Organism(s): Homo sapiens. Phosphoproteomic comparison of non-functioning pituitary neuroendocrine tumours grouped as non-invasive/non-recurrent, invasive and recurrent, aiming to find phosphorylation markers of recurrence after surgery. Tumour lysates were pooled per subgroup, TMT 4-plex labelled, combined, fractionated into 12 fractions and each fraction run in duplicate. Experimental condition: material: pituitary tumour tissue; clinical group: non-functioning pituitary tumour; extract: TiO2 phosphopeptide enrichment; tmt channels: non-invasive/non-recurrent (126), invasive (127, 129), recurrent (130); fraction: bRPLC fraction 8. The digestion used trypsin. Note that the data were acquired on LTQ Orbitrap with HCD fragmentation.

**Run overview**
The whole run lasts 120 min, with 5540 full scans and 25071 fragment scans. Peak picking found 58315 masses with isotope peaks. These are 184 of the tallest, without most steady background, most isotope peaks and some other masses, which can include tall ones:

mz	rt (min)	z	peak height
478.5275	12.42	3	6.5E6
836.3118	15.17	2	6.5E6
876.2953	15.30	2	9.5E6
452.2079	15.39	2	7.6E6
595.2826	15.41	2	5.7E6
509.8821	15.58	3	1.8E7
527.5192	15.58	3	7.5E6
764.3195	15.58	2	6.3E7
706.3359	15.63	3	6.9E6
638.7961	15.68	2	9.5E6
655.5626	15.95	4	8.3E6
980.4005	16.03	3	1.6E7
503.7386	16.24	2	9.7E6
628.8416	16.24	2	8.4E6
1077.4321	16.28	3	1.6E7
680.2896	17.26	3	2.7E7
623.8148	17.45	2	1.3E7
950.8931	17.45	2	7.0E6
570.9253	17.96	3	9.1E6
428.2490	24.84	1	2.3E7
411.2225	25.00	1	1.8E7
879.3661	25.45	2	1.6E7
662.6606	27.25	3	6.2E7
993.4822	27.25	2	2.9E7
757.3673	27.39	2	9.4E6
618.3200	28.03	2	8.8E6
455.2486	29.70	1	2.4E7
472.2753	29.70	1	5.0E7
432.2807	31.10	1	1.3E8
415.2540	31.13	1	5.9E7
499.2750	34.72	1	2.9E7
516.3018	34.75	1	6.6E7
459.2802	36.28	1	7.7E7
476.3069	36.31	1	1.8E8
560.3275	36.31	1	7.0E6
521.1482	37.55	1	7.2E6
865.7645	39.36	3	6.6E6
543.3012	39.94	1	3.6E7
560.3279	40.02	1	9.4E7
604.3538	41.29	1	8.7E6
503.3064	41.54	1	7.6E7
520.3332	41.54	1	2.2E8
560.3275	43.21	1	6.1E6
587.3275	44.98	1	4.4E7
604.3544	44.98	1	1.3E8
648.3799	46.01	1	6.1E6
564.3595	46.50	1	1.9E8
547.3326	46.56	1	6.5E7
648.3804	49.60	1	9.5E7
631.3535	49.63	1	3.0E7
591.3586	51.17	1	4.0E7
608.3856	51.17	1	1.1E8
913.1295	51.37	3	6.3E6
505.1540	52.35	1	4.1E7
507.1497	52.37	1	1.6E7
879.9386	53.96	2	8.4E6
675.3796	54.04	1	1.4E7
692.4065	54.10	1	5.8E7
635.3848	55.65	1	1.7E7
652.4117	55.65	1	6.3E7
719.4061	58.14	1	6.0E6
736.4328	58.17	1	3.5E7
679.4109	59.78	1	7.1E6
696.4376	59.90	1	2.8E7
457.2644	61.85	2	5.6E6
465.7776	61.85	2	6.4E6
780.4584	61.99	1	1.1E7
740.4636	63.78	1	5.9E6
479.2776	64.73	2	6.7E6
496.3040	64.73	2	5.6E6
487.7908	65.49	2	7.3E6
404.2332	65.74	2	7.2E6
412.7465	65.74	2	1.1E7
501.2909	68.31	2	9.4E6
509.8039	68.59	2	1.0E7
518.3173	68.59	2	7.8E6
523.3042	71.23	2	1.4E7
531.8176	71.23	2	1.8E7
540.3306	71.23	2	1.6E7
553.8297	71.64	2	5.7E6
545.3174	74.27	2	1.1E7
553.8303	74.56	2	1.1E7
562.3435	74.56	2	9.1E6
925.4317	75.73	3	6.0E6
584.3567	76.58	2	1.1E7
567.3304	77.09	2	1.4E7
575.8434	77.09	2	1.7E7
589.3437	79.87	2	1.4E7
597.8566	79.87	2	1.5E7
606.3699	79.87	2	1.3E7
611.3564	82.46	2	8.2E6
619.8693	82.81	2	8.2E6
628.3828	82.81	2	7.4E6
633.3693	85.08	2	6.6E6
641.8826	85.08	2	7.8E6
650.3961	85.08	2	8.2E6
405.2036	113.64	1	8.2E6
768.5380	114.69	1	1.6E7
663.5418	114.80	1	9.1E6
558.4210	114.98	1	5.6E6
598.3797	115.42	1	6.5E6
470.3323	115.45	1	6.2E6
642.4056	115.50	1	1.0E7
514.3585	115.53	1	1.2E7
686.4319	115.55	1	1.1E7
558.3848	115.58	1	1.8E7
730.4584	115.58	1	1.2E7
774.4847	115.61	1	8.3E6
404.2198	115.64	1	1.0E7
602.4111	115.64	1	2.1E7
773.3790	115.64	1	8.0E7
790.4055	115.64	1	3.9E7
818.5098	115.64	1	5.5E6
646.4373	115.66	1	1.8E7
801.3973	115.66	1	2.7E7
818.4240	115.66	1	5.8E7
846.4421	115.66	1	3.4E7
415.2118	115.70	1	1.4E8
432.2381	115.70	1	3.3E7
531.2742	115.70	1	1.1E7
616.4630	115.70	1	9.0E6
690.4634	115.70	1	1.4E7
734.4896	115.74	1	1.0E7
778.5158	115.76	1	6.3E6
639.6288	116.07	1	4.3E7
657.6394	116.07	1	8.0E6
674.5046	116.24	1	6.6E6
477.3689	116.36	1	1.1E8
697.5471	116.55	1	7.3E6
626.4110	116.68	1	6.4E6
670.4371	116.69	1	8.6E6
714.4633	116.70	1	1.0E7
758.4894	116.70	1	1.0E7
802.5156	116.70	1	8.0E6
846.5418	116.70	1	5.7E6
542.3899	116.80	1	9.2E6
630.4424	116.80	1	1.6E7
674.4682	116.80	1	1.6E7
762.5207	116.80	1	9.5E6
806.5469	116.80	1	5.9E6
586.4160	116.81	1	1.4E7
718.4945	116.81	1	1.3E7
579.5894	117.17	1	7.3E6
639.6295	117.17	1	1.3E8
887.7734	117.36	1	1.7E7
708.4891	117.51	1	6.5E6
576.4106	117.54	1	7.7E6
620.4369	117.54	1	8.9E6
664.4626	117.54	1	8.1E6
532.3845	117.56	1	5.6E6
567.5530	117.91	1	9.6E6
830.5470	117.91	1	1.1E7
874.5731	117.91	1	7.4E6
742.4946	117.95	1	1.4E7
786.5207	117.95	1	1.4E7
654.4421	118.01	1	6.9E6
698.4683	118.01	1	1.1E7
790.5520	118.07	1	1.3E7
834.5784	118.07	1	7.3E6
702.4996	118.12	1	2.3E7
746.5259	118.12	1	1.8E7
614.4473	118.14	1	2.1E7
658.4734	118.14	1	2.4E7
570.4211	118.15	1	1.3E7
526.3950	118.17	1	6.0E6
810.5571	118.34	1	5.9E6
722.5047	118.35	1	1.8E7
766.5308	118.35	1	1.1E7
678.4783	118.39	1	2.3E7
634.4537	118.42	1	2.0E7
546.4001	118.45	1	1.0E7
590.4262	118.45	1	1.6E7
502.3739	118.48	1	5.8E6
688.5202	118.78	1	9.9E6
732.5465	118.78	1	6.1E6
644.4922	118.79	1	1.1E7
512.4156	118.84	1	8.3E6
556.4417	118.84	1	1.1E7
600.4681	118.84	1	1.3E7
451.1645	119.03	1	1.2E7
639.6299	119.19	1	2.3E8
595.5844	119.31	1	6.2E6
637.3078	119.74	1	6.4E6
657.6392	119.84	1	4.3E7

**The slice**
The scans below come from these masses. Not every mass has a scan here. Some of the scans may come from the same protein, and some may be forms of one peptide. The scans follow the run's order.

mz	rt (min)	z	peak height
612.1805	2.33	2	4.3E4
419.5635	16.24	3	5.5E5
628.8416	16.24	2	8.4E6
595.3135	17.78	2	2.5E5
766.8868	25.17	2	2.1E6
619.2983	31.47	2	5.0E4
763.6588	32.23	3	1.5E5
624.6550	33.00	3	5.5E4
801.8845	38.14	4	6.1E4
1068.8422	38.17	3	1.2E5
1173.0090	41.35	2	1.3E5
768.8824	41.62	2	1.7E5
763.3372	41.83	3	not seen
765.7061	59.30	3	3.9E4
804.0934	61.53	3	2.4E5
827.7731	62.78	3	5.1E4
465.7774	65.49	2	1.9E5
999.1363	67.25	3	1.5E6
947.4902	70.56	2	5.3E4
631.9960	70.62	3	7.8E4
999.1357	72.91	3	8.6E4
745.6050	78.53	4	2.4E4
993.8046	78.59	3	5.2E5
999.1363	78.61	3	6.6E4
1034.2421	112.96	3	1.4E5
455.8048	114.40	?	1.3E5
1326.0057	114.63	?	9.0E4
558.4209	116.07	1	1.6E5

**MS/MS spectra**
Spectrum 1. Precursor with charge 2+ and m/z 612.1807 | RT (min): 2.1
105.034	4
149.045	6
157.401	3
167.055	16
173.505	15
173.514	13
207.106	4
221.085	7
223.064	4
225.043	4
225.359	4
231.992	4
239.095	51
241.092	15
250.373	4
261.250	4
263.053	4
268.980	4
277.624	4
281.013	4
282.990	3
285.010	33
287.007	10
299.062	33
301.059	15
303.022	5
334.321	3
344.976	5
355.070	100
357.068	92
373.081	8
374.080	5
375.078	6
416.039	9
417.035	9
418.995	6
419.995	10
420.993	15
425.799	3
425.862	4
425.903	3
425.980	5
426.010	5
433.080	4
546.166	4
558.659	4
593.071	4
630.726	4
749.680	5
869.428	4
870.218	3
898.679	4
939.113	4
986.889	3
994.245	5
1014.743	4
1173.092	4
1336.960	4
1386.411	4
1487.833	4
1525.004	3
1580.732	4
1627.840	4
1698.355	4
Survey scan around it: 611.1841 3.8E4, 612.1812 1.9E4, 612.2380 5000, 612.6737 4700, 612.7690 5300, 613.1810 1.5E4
Peptide: not identified

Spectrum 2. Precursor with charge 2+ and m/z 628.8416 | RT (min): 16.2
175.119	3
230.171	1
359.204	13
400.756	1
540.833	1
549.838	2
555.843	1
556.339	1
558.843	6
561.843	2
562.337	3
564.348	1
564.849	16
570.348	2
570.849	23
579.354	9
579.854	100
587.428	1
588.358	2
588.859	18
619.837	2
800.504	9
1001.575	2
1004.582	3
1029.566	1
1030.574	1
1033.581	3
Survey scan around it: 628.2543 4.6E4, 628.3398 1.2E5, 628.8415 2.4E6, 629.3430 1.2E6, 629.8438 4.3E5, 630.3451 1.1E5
Peptide: [+229.1629]-K[+229.1629]GSS[+79.9663]PSR, 85% / [+229.1629]-K[+229.1629]GS[+79.9663]SPSR, 10%
Fragment ions (first sequence):
  175.119 y1
  230.171 whole tag
  359.204 y3
  400.756 b4-H3PO4 2+
  579.854 parent-H3PO4 2+
  587.428 b1
  619.837 parent-H2O 2+
  800.504 b4-H3PO4

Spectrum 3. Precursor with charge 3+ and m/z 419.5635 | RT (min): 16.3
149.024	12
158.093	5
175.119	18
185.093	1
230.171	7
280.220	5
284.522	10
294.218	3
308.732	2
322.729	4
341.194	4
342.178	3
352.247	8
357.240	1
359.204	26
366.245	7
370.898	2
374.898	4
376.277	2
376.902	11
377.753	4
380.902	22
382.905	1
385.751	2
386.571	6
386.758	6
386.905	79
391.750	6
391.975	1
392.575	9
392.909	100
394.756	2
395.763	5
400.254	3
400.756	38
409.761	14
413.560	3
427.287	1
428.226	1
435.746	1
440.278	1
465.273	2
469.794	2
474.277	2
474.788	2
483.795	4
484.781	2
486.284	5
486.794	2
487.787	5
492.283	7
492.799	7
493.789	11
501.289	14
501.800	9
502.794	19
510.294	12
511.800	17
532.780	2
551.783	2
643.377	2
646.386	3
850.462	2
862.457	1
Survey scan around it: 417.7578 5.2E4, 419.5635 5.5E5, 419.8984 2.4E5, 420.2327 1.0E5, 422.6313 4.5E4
Peptide: [+229.1629]-K[+229.1629]GSS[+79.9663]PSR, 90%
Fragment ions:
  158.093 y1-NH3
  175.119 y1
  230.171 whole tag
  294.218 b1 2+
  322.729 b2 2+
  341.194 y3-H2O
  342.178 y3-NH3
  357.240 b3-H2O 2+
  359.204 y3
  366.245 b3 2+
  386.905 parent-H3PO4 3+
  400.756 b4-H3PO4 2+
  413.560 parent-H2O 3+
  428.226 y4-H3PO4
  492.799 b6-H3PO4 2+
  532.780 b6-H2O 2+

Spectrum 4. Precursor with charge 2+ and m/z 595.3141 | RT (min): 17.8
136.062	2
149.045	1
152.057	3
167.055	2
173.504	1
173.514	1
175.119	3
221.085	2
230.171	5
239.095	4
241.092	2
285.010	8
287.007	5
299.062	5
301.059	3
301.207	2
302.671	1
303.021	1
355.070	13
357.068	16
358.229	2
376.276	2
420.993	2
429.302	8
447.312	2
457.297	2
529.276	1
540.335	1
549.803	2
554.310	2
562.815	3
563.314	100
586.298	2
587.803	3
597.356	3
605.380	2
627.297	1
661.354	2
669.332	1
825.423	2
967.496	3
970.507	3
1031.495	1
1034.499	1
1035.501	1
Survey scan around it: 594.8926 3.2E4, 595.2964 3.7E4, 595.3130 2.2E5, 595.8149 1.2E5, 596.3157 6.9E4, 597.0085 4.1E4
Peptide: [+229.1629]-AGVM[+15.9949]GPP[+15.9949]GSR, 35%
Fragment ions:
  175.119 y1
  230.171 whole tag
  301.207 b1
  358.229 b2
  429.302 a3
  457.297 b3
  529.276 y5
  540.335 b4-CH4SO
  563.314 parent-CH4SO 2+
  586.298 y6
  597.356 b5-CH4SO
  661.354 b5
  669.332 y7-CH4SO
  825.423 y9-CH4SO

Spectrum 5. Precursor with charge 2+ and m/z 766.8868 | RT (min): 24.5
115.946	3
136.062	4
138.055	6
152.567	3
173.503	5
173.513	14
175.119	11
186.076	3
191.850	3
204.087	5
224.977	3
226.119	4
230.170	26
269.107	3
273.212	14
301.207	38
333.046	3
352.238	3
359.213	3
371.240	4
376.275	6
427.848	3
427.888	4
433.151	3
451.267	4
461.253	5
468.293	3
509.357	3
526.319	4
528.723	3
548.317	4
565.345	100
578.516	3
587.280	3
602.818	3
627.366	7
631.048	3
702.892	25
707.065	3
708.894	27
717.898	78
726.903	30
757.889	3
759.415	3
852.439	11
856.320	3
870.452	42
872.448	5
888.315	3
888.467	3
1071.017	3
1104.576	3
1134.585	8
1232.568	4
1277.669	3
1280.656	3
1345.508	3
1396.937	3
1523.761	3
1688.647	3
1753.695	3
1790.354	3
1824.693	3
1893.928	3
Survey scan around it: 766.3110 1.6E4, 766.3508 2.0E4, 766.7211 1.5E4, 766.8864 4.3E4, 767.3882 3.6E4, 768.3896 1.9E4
Peptide: [+229.1629]-APQTSSS[+79.9663]PPPVR, 70% / [+229.1629]-APQTS[+79.9663]SSPPPVR, 15% / [+229.1629]-APQTSS[+79.9663]SPPPVR, 10%
Fragment ions (first sequence):
  175.119 y1
  226.119 internal PQ
  230.170 whole tag
  273.212 a1
  301.207 b1
  371.240 y3
  451.267 y4-NH3
  468.293 y4
  526.319 b3
  548.317 y5-NH3
  565.345 y5
  627.366 b4
  717.898 parent-H3PO4 2+
  757.889 parent-H2O 2+
  870.452 b7-H3PO4
  1134.585 y11-H3PO4
  1232.568 y11

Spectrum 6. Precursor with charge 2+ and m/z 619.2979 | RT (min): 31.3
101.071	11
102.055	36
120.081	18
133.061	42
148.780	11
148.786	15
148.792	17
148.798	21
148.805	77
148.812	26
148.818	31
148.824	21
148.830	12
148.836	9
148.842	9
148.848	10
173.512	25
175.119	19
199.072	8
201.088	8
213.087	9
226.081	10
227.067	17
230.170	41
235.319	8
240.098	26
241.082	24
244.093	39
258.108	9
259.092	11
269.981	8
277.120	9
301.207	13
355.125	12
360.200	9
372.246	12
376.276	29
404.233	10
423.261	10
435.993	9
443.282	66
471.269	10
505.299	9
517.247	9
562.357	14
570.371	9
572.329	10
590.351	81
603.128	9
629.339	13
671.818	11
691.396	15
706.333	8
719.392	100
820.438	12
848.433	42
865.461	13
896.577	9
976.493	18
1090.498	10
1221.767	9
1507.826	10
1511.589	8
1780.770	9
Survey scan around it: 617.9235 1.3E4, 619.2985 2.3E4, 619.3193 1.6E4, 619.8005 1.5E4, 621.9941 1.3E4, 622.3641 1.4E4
Peptide: [+229.1629]-AAAFEEQEN, 99%
Fragment ions:
  101.071 immonium Q
  102.055 immonium E
  120.081 immonium F
  133.061 y1
  230.170 whole tag
  244.093 y2-H2O
  301.207 b1
  372.246 b2
  443.282 b3
  562.357 a4
  590.351 b4
  691.396 a5
  719.392 b5
  820.438 a6
  848.433 b6
  976.493 b7

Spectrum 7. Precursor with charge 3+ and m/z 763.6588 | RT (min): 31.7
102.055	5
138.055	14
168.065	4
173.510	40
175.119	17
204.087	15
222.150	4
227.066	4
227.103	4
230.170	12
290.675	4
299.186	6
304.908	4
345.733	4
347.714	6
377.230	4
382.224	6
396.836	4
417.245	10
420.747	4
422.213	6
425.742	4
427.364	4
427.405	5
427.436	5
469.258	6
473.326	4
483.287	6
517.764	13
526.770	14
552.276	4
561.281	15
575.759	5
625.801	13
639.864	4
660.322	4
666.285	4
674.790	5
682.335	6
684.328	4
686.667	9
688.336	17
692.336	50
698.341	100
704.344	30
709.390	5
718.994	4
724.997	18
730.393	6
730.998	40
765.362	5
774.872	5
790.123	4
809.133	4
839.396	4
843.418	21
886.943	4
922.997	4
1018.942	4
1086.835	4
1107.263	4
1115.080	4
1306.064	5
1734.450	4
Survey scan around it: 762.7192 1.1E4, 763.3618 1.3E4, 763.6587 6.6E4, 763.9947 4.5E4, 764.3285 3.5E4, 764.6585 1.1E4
Peptide: [+229.1629]-GRGPPS[+79.9663]SSDS[+79.9663]EPEAELER, 90% / [+229.1629]-GRGPPSS[+79.9663]SDS[+79.9663]EPEAELER, 5%
Fragment ions (first sequence):
  102.055 immonium E
  175.119 y1
  222.150 b2 2+
  230.170 whole tag
  290.675 b4-NH3 2+
  299.186 b4 2+
  347.714 b5 2+
  382.224 b6-H3PO4 2+
  417.245 y3
  422.213 y7 2+
  425.742 b7-H3PO4 2+
  469.258 b8-H3PO4 2+
  483.287 b3-NH3
  526.770 b9-H3PO4 2+
  575.759 b9 2+
  674.790 b11-H3PO4 2+
  730.998 parent-H3PO4 3+
  843.418 y7

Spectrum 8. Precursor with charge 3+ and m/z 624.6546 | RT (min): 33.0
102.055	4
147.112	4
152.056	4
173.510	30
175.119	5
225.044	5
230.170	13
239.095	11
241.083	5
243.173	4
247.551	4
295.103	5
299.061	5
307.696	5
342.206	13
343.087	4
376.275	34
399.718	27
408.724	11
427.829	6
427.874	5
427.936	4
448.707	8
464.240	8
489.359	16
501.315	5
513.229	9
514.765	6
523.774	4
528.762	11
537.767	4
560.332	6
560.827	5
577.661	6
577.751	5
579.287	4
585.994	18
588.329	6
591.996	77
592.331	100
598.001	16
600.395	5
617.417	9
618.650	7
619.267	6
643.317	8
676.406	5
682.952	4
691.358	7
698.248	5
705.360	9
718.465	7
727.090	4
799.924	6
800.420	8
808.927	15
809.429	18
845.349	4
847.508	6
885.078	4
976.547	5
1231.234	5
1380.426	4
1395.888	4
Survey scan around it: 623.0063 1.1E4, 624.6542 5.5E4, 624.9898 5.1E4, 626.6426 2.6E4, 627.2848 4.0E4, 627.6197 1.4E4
Peptide: [+229.1629]-VRES[+79.9663]DEETQIK[+229.1629], 99%
Fragment ions:
  102.055 immonium E
  230.170 whole tag
  243.173 b2 2+
  307.696 b3 2+
  342.206 b4-H3PO4 2+
  376.275 y1
  399.718 b5-H3PO4 2+
  448.707 b5 2+
  464.240 b6-H3PO4 2+
  489.359 y2
  513.229 b6 2+
  528.762 b7-H3PO4 2+
  577.751 b7 2+
  579.287 b8-H3PO4 2+
  591.996 parent-H3PO4 3+
  592.331 parent-H3PO4 3+ 13C
  600.395 y3-NH3
  617.417 y3
  618.650 parent-H2O 3+
  619.267 b8-H2O 2+
  643.317 b9-H3PO4 2+
  718.465 y4
  847.508 y5
  976.547 y6

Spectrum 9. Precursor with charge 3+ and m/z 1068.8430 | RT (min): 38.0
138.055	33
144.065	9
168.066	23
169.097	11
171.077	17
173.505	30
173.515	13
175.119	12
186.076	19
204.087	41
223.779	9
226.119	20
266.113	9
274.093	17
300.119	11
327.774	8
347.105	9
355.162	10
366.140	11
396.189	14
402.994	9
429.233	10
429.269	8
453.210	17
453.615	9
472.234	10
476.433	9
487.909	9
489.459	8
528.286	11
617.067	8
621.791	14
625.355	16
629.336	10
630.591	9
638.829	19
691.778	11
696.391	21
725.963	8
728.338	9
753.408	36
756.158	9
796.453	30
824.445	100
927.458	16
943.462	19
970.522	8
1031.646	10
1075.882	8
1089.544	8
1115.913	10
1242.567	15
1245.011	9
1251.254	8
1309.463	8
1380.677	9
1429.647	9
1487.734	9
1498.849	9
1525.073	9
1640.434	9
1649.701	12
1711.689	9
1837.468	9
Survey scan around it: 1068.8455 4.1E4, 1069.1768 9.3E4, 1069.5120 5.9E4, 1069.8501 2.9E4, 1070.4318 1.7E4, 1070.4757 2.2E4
Peptide: no reliable match

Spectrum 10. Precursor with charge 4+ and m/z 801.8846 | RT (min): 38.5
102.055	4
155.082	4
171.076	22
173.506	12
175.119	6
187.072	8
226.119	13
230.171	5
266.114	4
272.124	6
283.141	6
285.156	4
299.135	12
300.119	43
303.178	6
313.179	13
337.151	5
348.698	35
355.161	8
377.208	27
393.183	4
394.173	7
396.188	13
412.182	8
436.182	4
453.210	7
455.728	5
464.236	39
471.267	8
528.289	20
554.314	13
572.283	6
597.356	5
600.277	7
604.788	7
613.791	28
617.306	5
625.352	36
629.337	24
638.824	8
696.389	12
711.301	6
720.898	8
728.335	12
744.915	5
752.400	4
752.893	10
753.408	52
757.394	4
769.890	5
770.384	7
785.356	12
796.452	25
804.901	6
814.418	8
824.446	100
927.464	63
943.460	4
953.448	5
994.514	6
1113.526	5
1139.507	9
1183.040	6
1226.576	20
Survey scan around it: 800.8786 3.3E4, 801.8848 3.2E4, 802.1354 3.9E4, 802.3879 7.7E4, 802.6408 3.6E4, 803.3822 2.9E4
Peptide: [+229.1629]-GPP[+15.9949]GAAGAP[+15.9949]GPQGFQGP[+15.9949]AGEP[+15.9949]GEP[+15.9949]GQTGPAGAR, 65%
Fragment ions:
  102.055 immonium E
  155.082 internal GP
  171.076 internal P[+15.9949]G
  175.119 y1
  187.072 internal GE
  226.119 internal PQ
  230.171 whole tag
  283.141 internal GPQ
  299.135 internal QGP[+15.9949]
  300.119 internal GEP[+15.9949]
  303.178 y3
  396.188 internal P[+15.9949]GPQ
  453.210 internal P[+15.9949]GPQG
  464.236 y10 2+
  471.267 y5
  528.289 y6
  554.314 b4
  597.356 a5
  600.277 internal P[+15.9949]GPQGF
  604.788 y13-H2O 2+
  613.791 y13 2+
  625.352 b5
  629.337 y7
  696.389 b6
  753.408 b7
  757.394 y8
  796.452 a8
  814.418 y9
  824.446 b8
  927.464 y10
  994.514 b10
  1113.526 y12
  1226.576 y13

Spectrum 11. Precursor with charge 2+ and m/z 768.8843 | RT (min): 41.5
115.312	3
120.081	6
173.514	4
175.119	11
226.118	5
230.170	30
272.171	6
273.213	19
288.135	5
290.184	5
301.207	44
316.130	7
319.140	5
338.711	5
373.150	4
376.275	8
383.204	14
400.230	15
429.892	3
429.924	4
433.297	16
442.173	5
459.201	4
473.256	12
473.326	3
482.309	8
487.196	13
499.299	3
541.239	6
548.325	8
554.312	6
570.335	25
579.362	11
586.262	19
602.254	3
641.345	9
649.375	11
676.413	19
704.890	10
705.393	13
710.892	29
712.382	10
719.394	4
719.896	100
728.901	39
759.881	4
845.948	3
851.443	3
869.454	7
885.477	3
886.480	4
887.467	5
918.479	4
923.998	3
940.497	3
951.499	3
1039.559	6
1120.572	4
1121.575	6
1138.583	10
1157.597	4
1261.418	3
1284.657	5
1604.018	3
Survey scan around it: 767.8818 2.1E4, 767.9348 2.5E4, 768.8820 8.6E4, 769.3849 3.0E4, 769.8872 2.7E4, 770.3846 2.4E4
Peptide: [+229.1629]-APSS[+79.9663]LSDAVPQR, 65% / [+229.1629]-APS[+79.9663]SLSDAVPQR, 35%
Fragment ions (first sequence):
  175.119 y1
  226.118 internal PQ
  230.170 whole tag
  273.213 a1
  301.207 b1
  383.204 y3-NH3
  400.230 y3
  499.299 y4
  554.312 b4-H3PO4
  570.335 y5
  719.896 parent-H3PO4 2+
  759.881 parent-H2O 2+
  869.454 b7-H3PO4
  885.477 y8
  940.497 b8-H3PO4
  1039.559 b9-H3PO4
  1138.583 y11-H3PO4

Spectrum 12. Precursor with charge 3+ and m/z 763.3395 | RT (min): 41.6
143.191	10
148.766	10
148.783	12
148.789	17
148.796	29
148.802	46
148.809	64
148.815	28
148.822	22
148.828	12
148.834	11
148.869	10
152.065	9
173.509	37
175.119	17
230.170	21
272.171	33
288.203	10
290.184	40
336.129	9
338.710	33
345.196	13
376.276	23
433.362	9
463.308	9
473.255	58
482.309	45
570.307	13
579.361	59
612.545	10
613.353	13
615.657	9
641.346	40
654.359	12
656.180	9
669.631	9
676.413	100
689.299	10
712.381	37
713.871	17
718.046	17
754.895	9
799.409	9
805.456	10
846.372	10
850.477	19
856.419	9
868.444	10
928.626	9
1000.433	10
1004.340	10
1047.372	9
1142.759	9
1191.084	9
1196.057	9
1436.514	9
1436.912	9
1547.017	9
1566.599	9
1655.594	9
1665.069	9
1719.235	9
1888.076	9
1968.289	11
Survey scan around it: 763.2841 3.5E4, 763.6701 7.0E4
Peptide: [+229.1629]-DQPAASGDS[+79.9663]DDDEPPPLPR, 80% / [+229.1629]-DQPAAS[+79.9663]GDSDDDEPPPLPR, 10%
Fragment ions (first sequence):
  175.119 y1
  230.170 whole tag
  272.171 y2
  290.184 y5 2+
  338.710 y6 2+
  345.196 b1
  473.255 b2
  482.309 y4
  570.307 b3
  579.361 y5
  613.353 a4
  641.346 b4
  676.413 y6
  712.381 b5
  799.409 b6
  805.456 y7

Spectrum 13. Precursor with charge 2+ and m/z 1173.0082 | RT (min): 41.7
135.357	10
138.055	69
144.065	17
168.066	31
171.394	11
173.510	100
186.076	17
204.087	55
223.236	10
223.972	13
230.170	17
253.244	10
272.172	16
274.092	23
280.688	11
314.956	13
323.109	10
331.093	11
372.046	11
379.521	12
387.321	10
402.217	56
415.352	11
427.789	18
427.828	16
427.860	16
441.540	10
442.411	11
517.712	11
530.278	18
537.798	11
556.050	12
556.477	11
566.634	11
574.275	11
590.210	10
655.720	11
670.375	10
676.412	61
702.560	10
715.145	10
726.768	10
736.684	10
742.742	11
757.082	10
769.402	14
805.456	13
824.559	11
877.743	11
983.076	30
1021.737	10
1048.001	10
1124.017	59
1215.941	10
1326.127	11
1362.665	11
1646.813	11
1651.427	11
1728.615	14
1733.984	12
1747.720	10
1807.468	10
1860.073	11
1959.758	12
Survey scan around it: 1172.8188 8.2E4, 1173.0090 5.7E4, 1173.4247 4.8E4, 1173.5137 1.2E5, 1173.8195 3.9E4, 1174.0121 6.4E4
Peptide: [+229.1629]-GDQPAAS[+79.9663]GDSDDDEPPPLPR, 60% / [+229.1629]-GDQPAASGDS[+79.9663]DDDEPPPLPR, 30%
Fragment ions (first sequence):
  230.170 whole tag
  272.172 y2
  402.217 b2
  530.278 b3
  676.412 y6
  769.402 b6
  805.456 y7
  1124.017 parent-H3PO4 2+

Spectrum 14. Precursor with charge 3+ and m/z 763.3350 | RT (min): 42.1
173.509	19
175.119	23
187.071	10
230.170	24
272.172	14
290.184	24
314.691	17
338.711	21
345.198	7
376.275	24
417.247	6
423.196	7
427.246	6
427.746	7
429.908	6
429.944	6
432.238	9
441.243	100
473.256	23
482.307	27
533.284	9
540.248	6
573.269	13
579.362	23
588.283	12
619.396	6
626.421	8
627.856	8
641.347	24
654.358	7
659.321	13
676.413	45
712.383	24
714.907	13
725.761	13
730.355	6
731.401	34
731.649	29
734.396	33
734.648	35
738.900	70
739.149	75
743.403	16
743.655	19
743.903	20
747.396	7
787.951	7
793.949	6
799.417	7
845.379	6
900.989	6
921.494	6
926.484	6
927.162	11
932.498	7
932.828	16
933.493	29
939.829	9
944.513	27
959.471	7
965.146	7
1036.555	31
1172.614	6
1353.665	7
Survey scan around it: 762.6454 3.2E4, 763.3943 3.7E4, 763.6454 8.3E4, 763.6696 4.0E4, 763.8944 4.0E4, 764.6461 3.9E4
Peptide: [+229.1629]-DQPAASGDS[+79.9663]DDDEPPPLPR, 90% / [+229.1629]-DQPAAS[+79.9663]GDSDDDEPPPLPR, 10%
Fragment ions (first sequence):
  175.119 y1
  230.170 whole tag
  272.172 y2
  290.184 y5 2+
  338.711 y6 2+
  345.198 b1
  473.256 b2
  482.307 y4
  579.362 y5
  641.347 b4
  676.413 y6
  712.383 b5
  799.417 b6

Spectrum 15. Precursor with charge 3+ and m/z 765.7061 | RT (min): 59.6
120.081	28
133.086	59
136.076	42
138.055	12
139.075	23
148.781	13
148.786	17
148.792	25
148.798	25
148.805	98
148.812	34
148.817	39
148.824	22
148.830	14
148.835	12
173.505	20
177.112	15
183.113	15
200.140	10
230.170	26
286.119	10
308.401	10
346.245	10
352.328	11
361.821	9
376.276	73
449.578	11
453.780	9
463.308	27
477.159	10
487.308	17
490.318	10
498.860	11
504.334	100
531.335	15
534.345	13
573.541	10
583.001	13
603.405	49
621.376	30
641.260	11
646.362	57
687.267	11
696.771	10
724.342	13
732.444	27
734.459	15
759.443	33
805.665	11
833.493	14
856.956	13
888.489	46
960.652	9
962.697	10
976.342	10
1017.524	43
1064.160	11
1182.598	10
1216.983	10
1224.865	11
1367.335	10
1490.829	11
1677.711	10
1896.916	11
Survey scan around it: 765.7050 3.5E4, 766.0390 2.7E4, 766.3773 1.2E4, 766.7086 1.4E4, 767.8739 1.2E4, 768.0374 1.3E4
Peptide: [+229.1629]-TSLDIEEYS[+79.9663]DTEVQK[+229.1629], 70% / [+229.1629]-TSLDIEEY[+79.9663]SDTEVQK[+229.1629], 30%
Fragment ions (first sequence):
  136.076 immonium Y
  230.170 whole tag
  376.276 y1
  487.308 y2-NH3
  504.334 y2
  531.335 b3
  603.405 y3
  646.362 b4
  732.444 y4
  759.443 b5
  833.493 y5
  888.489 b6
  1017.524 b7

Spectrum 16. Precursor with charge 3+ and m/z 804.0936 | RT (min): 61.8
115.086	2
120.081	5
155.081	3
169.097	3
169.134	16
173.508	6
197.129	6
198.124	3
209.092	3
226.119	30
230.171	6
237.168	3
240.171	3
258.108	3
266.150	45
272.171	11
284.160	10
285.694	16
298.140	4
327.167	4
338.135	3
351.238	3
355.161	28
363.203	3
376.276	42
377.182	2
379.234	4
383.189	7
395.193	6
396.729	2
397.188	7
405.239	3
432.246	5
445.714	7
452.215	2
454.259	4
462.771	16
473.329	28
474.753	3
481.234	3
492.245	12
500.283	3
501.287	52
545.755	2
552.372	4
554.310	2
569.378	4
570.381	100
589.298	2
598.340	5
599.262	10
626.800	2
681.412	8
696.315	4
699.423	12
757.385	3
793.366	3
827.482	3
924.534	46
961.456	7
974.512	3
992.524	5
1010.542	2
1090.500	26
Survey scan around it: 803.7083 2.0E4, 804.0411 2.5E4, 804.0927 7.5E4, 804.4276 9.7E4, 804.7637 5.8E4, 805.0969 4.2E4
Peptide: [+229.1629]-STT[+79.9663]PPPAEPVSLPQEPPK[+229.1629], 65% / [+229.1629]-ST[+79.9663]TPPPAEPVSLPQEPPK[+229.1629], 25% / [+229.1629]-S[+79.9663]TTPPPAEPVSLPQEPPK[+229.1629], 10%
Fragment ions (first sequence):
  169.097 internal PA
  169.134 internal PV-CO
  197.129 internal PV
  198.124 internal PQ-CO
  226.119 internal PQ
  230.171 whole tag
  237.168 y2 2+
  258.108 internal QE
  266.150 internal PPA
  284.160 internal PVS
  285.694 y3 2+
  298.140 internal PAE
  355.161 internal PQE
  363.203 internal PPPA
  376.276 y1
  395.193 internal PPAE
  405.239 y5-H2O 2+
  452.215 internal PQEP
  454.259 y6-NH3 2+
  462.771 y6 2+
  473.329 y2
  492.245 internal PPPAE
  501.287 b3-H3PO4
  552.372 y3-H2O
  554.310 y8-NH3 2+
  570.381 y3
  589.298 internal PPPAEP
  598.340 b4-H3PO4
  599.262 b3
  681.412 y4-H2O
  696.315 b4
  699.423 y4
  793.366 b5
  827.482 y5
  924.534 y6
  961.456 b7
  992.524 b8-H3PO4
  1090.500 b8

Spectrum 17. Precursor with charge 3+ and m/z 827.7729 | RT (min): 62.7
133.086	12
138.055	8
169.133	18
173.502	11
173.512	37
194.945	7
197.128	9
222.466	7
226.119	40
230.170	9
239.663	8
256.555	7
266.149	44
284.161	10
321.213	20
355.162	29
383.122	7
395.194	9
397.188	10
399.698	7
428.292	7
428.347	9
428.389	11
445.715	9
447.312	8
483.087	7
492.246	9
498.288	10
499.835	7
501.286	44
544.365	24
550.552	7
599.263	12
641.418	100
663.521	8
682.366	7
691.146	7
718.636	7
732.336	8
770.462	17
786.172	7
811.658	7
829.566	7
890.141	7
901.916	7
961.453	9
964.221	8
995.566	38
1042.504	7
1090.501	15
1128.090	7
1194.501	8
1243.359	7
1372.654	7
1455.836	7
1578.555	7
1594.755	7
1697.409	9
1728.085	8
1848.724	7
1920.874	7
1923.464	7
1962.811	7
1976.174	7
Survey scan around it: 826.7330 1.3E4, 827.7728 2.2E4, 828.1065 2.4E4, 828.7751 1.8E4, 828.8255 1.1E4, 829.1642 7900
Peptide: [+229.1629]-STT[+79.9663]PPPAEPVSLPQEPPK[+229.1629]A, 65% / [+229.1629]-ST[+79.9663]TPPPAEPVSLPQEPPK[+229.1629]A, 20%
Fragment ions (first sequence):
  230.170 whole tag
  266.149 internal PPA
  284.161 internal PVS
  321.213 y4 2+
  355.162 internal PQE
  395.194 internal PPAE
  447.312 y2
  492.246 internal PPPAE
  498.288 y7 2+
  501.286 b3-H3PO4
  544.365 y3
  599.263 b3
  641.418 y4
  770.462 y5
  961.453 b7
  995.566 y7
  1090.501 b8

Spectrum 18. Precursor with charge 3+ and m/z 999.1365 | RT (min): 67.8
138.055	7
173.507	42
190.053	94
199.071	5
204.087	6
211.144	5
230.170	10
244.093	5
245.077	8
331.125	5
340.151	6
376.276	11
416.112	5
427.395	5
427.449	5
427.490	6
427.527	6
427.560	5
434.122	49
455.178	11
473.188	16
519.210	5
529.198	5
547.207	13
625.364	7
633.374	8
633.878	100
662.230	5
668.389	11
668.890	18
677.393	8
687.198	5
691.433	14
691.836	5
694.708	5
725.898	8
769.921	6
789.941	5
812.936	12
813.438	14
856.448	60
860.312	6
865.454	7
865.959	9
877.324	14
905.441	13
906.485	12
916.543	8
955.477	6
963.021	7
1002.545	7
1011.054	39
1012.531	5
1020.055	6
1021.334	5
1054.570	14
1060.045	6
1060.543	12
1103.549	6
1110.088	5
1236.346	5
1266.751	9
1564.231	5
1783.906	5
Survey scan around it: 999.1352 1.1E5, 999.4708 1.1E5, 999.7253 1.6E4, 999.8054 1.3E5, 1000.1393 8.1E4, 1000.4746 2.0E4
Peptide: [+42.0106]-M[+15.9949]EDLDQSPLVSSSDS[+79.9663]PPRPQPAFK[+229.1629], 80% / [+42.0106]-M[+15.9949]EDLDQSPLVSS[+79.9663]SDSPPRPQPAFK[+229.1629], 10% / [+42.0106]-M[+15.9949]EDLDQSPLVSSS[+79.9663]DSPPRPQPAFK[+229.1629], 5%
Fragment ions (first sequence):
  190.053 b1
  211.144 internal PL
  230.170 whole tag
  244.093 internal DQ
  245.077 internal ED
  331.125 internal DQS
  376.276 y1
  416.112 b3-H2O
  434.122 b3
  473.188 internal EDLD
  519.210 a4
  529.198 b4-H2O
  547.207 b4
  625.364 y9-NH3 2+
  633.878 y9 2+
  662.230 b5
  668.389 y10-H3PO4 2+
  668.890 y10-H3PO4 2+ 13C
  691.433 y4
  725.898 y11-H3PO4 2+
  812.936 y13-H3PO4 2+
  813.438 y13-H3PO4 2+ 13C
  856.448 y14-H3PO4 2+
  877.324 b7
  905.441 y14 2+
  916.543 y6
  1011.054 y17-H3PO4 2+
  1054.570 y18-H3PO4 2+
  1060.045 y17 2+
  1060.543 y17 2+ 13C
  1103.549 y18 2+
  1266.751 y9

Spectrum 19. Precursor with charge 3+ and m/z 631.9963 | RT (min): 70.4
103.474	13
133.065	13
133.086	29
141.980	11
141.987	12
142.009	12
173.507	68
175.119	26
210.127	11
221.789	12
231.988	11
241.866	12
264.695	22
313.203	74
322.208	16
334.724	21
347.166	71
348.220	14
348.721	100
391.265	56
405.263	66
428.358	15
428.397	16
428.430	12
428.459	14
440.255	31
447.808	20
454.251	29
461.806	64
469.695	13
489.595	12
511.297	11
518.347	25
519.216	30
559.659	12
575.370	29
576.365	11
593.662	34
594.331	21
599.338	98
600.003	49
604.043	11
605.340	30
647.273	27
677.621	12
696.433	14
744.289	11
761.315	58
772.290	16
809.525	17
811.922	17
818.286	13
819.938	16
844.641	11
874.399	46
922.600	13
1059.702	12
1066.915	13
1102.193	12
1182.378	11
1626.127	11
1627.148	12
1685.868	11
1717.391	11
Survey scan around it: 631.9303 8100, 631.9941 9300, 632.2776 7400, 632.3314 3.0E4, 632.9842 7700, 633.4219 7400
Peptide: [+229.1629]-RGIS[+79.9663]ALLLNQGDGDR, 99%
Fragment ions:
  175.119 y1
  313.203 b4-H3PO4 2+
  347.166 y3
  348.721 b5-H3PO4 2+
  405.263 b6-H3PO4 2+
  454.251 b6 2+
  461.806 b7-H3PO4 2+
  518.347 b8-H3PO4 2+
  519.216 y5
  575.370 b9-H3PO4 2+
  599.338 parent-H3PO4 3+
  647.273 y6
  696.433 b5-H3PO4
  744.289 y7-NH3
  761.315 y7
  809.525 b6-H3PO4
  874.399 y8
  922.600 b7-H3PO4

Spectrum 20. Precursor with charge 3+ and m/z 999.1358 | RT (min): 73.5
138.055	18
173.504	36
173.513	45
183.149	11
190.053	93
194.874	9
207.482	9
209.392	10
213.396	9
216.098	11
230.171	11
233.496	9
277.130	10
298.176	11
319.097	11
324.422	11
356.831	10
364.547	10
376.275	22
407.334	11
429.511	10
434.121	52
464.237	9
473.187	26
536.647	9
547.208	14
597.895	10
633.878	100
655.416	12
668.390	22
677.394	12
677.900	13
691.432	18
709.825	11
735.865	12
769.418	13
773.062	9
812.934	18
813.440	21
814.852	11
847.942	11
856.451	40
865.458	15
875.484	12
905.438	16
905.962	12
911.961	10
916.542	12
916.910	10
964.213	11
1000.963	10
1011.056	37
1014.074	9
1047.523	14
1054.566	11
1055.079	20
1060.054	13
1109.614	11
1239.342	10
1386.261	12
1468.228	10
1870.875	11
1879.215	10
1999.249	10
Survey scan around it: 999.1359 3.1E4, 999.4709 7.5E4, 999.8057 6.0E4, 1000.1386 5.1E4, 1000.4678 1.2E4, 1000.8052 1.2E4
Peptide: [+42.0106]-M[+15.9949]EDLDQSPLVSSSDS[+79.9663]PPRPQPAFK[+229.1629], 65% / [+42.0106]-M[+15.9949]EDLDQSPLVSSS[+79.9663]DSPPRPQPAFK[+229.1629], 30%
Fragment ions (first sequence):
  190.053 b1
  216.098 internal QS
  230.171 whole tag
  298.176 internal SPL
  319.097 b2
  376.275 y1
  434.121 b3
  473.187 internal EDLD
  547.208 b4
  633.878 y9 2+
  668.390 y10-H3PO4 2+
  691.432 y4
  769.418 y12-H3PO4 2+
  812.934 y13-H3PO4 2+
  813.440 y13-H3PO4 2+ 13C
  856.451 y14-H3PO4 2+
  905.438 y14 2+
  916.542 y6
  1011.056 y17-H3PO4 2+
  1054.566 y18-H3PO4 2+
  1060.054 y17 2+

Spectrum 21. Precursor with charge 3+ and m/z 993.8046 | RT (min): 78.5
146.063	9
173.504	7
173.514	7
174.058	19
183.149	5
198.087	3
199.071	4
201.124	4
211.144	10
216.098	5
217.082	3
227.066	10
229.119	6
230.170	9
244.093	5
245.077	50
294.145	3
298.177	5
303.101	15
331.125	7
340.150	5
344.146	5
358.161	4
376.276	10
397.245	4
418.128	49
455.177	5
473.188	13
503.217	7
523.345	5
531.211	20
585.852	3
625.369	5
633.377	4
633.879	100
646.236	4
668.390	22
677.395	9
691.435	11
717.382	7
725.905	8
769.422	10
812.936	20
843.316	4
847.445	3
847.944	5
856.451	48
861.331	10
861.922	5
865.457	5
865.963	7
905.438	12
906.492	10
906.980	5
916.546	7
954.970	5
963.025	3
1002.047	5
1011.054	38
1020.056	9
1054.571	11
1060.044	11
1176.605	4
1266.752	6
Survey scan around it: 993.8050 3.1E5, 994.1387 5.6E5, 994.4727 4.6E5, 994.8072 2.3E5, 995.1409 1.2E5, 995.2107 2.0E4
Peptide: [+42.0106]-MEDLDQSPLVSSSDS[+79.9663]PPRPQPAFK[+229.1629], 99%
Fragment ions:
  146.063 a1
  174.058 b1
  183.149 internal PL-CO
  198.087 internal QS-H2O
  201.124 internal DL-CO
  211.144 internal PL
  216.098 internal QS
  217.082 internal ED-CO
  227.066 internal ED-H2O
  229.119 internal DL
  230.170 whole tag
  244.093 internal DQ
  245.077 internal ED
  298.177 internal SPL
  303.101 b2
  331.125 internal DQS
  340.150 internal EDL-H2O
  344.146 internal DLD
  358.161 internal EDL
  376.276 y1
  397.245 internal SPLV
  418.128 b3
  473.188 internal EDLD
  503.217 a4
  523.345 y2
  531.211 b4
  625.369 y9-NH3 2+
  633.879 y9 2+
  646.236 b5
  668.390 y10-H3PO4 2+
  691.435 y4
  717.382 y10 2+
  725.905 y11-H3PO4 2+
  769.422 y12-H3PO4 2+
  812.936 y13-H3PO4 2+
  843.316 b7-H2O
  856.451 y14-H3PO4 2+
  861.331 b7
  861.922 y13 2+
  905.438 y14 2+
  916.546 y6
  954.970 y15 2+
  1011.054 y17-H3PO4 2+
  1054.571 y18-H3PO4 2+
  1060.044 y17 2+
  1266.752 y9

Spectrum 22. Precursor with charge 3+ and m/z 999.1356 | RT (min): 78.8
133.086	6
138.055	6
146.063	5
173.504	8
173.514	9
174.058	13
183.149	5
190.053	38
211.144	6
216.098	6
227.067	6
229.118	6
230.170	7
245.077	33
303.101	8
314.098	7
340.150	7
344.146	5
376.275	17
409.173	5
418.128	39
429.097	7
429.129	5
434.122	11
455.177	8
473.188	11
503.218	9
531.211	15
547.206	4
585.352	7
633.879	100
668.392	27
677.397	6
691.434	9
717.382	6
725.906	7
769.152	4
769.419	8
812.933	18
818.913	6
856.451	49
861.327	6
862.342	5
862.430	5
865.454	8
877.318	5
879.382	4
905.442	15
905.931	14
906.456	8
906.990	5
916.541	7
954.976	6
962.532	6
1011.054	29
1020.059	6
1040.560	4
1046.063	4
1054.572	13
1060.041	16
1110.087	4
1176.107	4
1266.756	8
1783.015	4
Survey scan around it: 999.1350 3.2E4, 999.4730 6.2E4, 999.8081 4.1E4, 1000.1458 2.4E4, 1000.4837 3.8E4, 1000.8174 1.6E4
Against scan 21, the neutral mass is about 15.99 Da heavier. Shared peaks include that scan's y4, y6, y9, y9 2+, y10 2+, y14 2+, y15 2+ and y17 2+. Moved by the same mass: scan 21's b1 to 190.053, b3 to 434.122, b4 to 547.206, b7 to 877.318.
Peptide: [+42.0106]-M[+15.9949]EDLDQSPLVSSSDS[+79.9663]PPRPQPAFK[+229.1629], 98%
Fragment ions:
  183.149 internal PL-CO
  190.053 b1
  211.144 internal PL
  216.098 internal QS
  227.067 internal ED-H2O
  229.118 internal DL
  230.170 whole tag
  245.077 internal ED
  344.146 internal DLD
  376.275 y1
  434.122 b3
  473.188 internal EDLD
  547.206 b4
  585.352 y8 2+
  633.879 y9 2+
  668.392 y10-H3PO4 2+
  691.434 y4
  717.382 y10 2+
  725.906 y11-H3PO4 2+
  769.419 y12-H3PO4 2+
  812.933 y13-H3PO4 2+
  856.451 y14-H3PO4 2+
  877.318 b7
  905.442 y14 2+
  916.541 y6
  954.976 y15 2+
  962.532 y16-H3PO4 2+
  1011.054 y17-H3PO4 2+
  1054.572 y18-H3PO4 2+
  1060.041 y17 2+
  1176.107 y20-H3PO4 2+
  1266.756 y9

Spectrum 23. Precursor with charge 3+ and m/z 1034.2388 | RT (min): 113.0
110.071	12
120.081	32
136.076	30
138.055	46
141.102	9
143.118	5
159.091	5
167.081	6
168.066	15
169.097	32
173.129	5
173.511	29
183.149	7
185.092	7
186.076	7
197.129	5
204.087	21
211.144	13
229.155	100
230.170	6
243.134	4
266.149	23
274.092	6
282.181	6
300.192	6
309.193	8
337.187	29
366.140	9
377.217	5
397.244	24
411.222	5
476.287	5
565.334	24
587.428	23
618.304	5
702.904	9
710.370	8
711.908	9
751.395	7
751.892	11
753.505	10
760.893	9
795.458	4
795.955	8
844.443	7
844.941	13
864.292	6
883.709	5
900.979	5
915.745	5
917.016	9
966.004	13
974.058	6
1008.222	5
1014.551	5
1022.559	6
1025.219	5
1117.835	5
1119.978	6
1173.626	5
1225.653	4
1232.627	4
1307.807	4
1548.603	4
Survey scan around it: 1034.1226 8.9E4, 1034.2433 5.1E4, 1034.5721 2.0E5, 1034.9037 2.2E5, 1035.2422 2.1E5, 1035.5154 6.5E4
Peptide: [+229.1629]-K[+229.1629]PSPAQAAET[+79.9663]PALELPLPSVPAPAPL, 85% / [+229.1629]-K[+229.1629]PS[+79.9663]PAQAAETPALELPLPSVPAPAPL, 5%
Fragment ions (first sequence):
  211.144 y2-H2O
  229.155 y2
  230.170 whole tag
  266.149 internal PAP
  282.181 y3-H2O
  300.192 y3
  337.187 internal PAPA
  397.244 y4
  411.222 internal PALE
  565.334 y6
  587.428 b1
  751.395 b10-H2O 2+
  751.892 b10-NH3 2+
  753.505 b3-H2O
  795.458 b12-H3PO4 2+
  795.955 b12-H3PO4 2+ 13C
  844.443 b12 2+
  844.941 b12 2+ 13C
  900.979 b13 2+

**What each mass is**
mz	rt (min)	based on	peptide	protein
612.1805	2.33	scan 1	no label	-
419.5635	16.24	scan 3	[+229.1629]-K[+229.1629]GSS[+79.9663]PSR	SRRM1
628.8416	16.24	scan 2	[+229.1629]-K[+229.1629]GSS[+79.9663]PSR (site uncertain)	SRRM1
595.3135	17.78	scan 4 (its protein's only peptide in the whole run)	[+229.1629]-AGVM[+15.9949]GPP[+15.9949]GSR (only a guess)	COL1A2, if the peptide is right (rests on one peptide)
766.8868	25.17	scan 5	[+229.1629]-APQTSSS[+79.9663]PPPVR (site uncertain)	SRRM1
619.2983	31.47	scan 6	[+229.1629]-AAAFEEQEN	TLN1
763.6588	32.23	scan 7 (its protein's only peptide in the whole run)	[+229.1629]-GRGPPS[+79.9663]SSDS[+79.9663]EPEAELER (site uncertain)	HDGFL2 (rests on one peptide)
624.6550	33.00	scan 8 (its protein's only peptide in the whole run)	[+229.1629]-VRES[+79.9663]DEETQIK[+229.1629]	APOB (rests on one peptide)
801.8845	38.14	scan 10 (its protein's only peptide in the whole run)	[+229.1629]-GPP[+15.9949]GAAGAP[+15.9949]GPQGFQGP[+15.9949]AGEP[+15.9949]GEP[+15.9949]GQTGPAGAR (uncertain)	COL1A2, if the peptide is right (rests on one peptide)
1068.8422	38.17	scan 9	no label	-
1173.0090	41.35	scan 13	[+229.1629]-GDQPAAS[+79.9663]GDSDDDEPPPLPR (site uncertain)	PGRMC1
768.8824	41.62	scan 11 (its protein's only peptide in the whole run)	[+229.1629]-APSS[+79.9663]LSDAVPQR (site uncertain)	SUGP2 (rests on one peptide)
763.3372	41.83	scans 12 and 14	[+229.1629]-DQPAASGDS[+79.9663]DDDEPPPLPR (site uncertain)	PGRMC1
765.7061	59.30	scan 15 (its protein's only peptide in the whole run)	[+229.1629]-TSLDIEEYS[+79.9663]DTEVQK[+229.1629] (site uncertain)	TPMT (rests on one peptide)
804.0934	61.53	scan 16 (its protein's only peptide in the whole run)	[+229.1629]-STT[+79.9663]PPPAEPVSLPQEPPK[+229.1629] (site uncertain)	G3BP2 (rests on one peptide)
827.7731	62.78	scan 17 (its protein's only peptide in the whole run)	[+229.1629]-STT[+79.9663]PPPAEPVSLPQEPPK[+229.1629]A (site uncertain)	G3BP2 (rests on one peptide)
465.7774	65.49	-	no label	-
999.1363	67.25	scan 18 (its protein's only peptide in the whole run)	[+42.0106]-M[+15.9949]EDLDQSPLVSSSDS[+79.9663]PPRPQPAFK[+229.1629] (site uncertain)	RTN4 (rests on one peptide)
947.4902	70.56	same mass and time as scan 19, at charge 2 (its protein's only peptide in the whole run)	[+229.1629]-RGIS[+79.9663]ALLLNQGDGDR	SLC8A2 (rests on one peptide)
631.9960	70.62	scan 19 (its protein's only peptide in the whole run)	[+229.1629]-RGIS[+79.9663]ALLLNQGDGDR	SLC8A2 (rests on one peptide)
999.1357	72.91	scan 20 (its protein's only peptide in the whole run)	[+42.0106]-M[+15.9949]EDLDQSPLVSSSDS[+79.9663]PPRPQPAFK[+229.1629] (site uncertain)	RTN4 (rests on one peptide)
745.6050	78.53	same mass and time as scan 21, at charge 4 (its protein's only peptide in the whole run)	[+42.0106]-MEDLDQSPLVSSSDS[+79.9663]PPRPQPAFK[+229.1629]	RTN4 (rests on one peptide)
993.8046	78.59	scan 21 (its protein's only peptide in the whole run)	[+42.0106]-MEDLDQSPLVSSSDS[+79.9663]PPRPQPAFK[+229.1629]	RTN4 (rests on one peptide)
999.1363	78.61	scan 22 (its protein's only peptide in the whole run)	[+42.0106]-M[+15.9949]EDLDQSPLVSSSDS[+79.9663]PPRPQPAFK[+229.1629]	RTN4 (rests on one peptide)
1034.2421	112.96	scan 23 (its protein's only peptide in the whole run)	[+229.1629]-K[+229.1629]PSPAQAAET[+79.9663]PALELPLPSVPAPAPL (site uncertain)	NELFB (rests on one peptide)
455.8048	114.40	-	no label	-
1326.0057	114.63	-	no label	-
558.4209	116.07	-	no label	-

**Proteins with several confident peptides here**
- Scans 2, 3 and 5: 2 peptides of Serine/arginine repetitive matrix protein 1 (SRRM1, Q8IYB3). These scans cover residues 662-668 and 690-701 of its 904 residues.
- Scans 12, 13 and 14: 2 peptides of Membrane-associated progesterone receptor component 1 (PGRMC1, O00264). These scans cover residues 48-67 of its 195 residues.
- Scans 16 and 17: 2 peptides of Ras GTPase-activating protein-binding protein 2 (G3BP2, Q9UN86). These scans cover residues 225-243 of its 482 residues.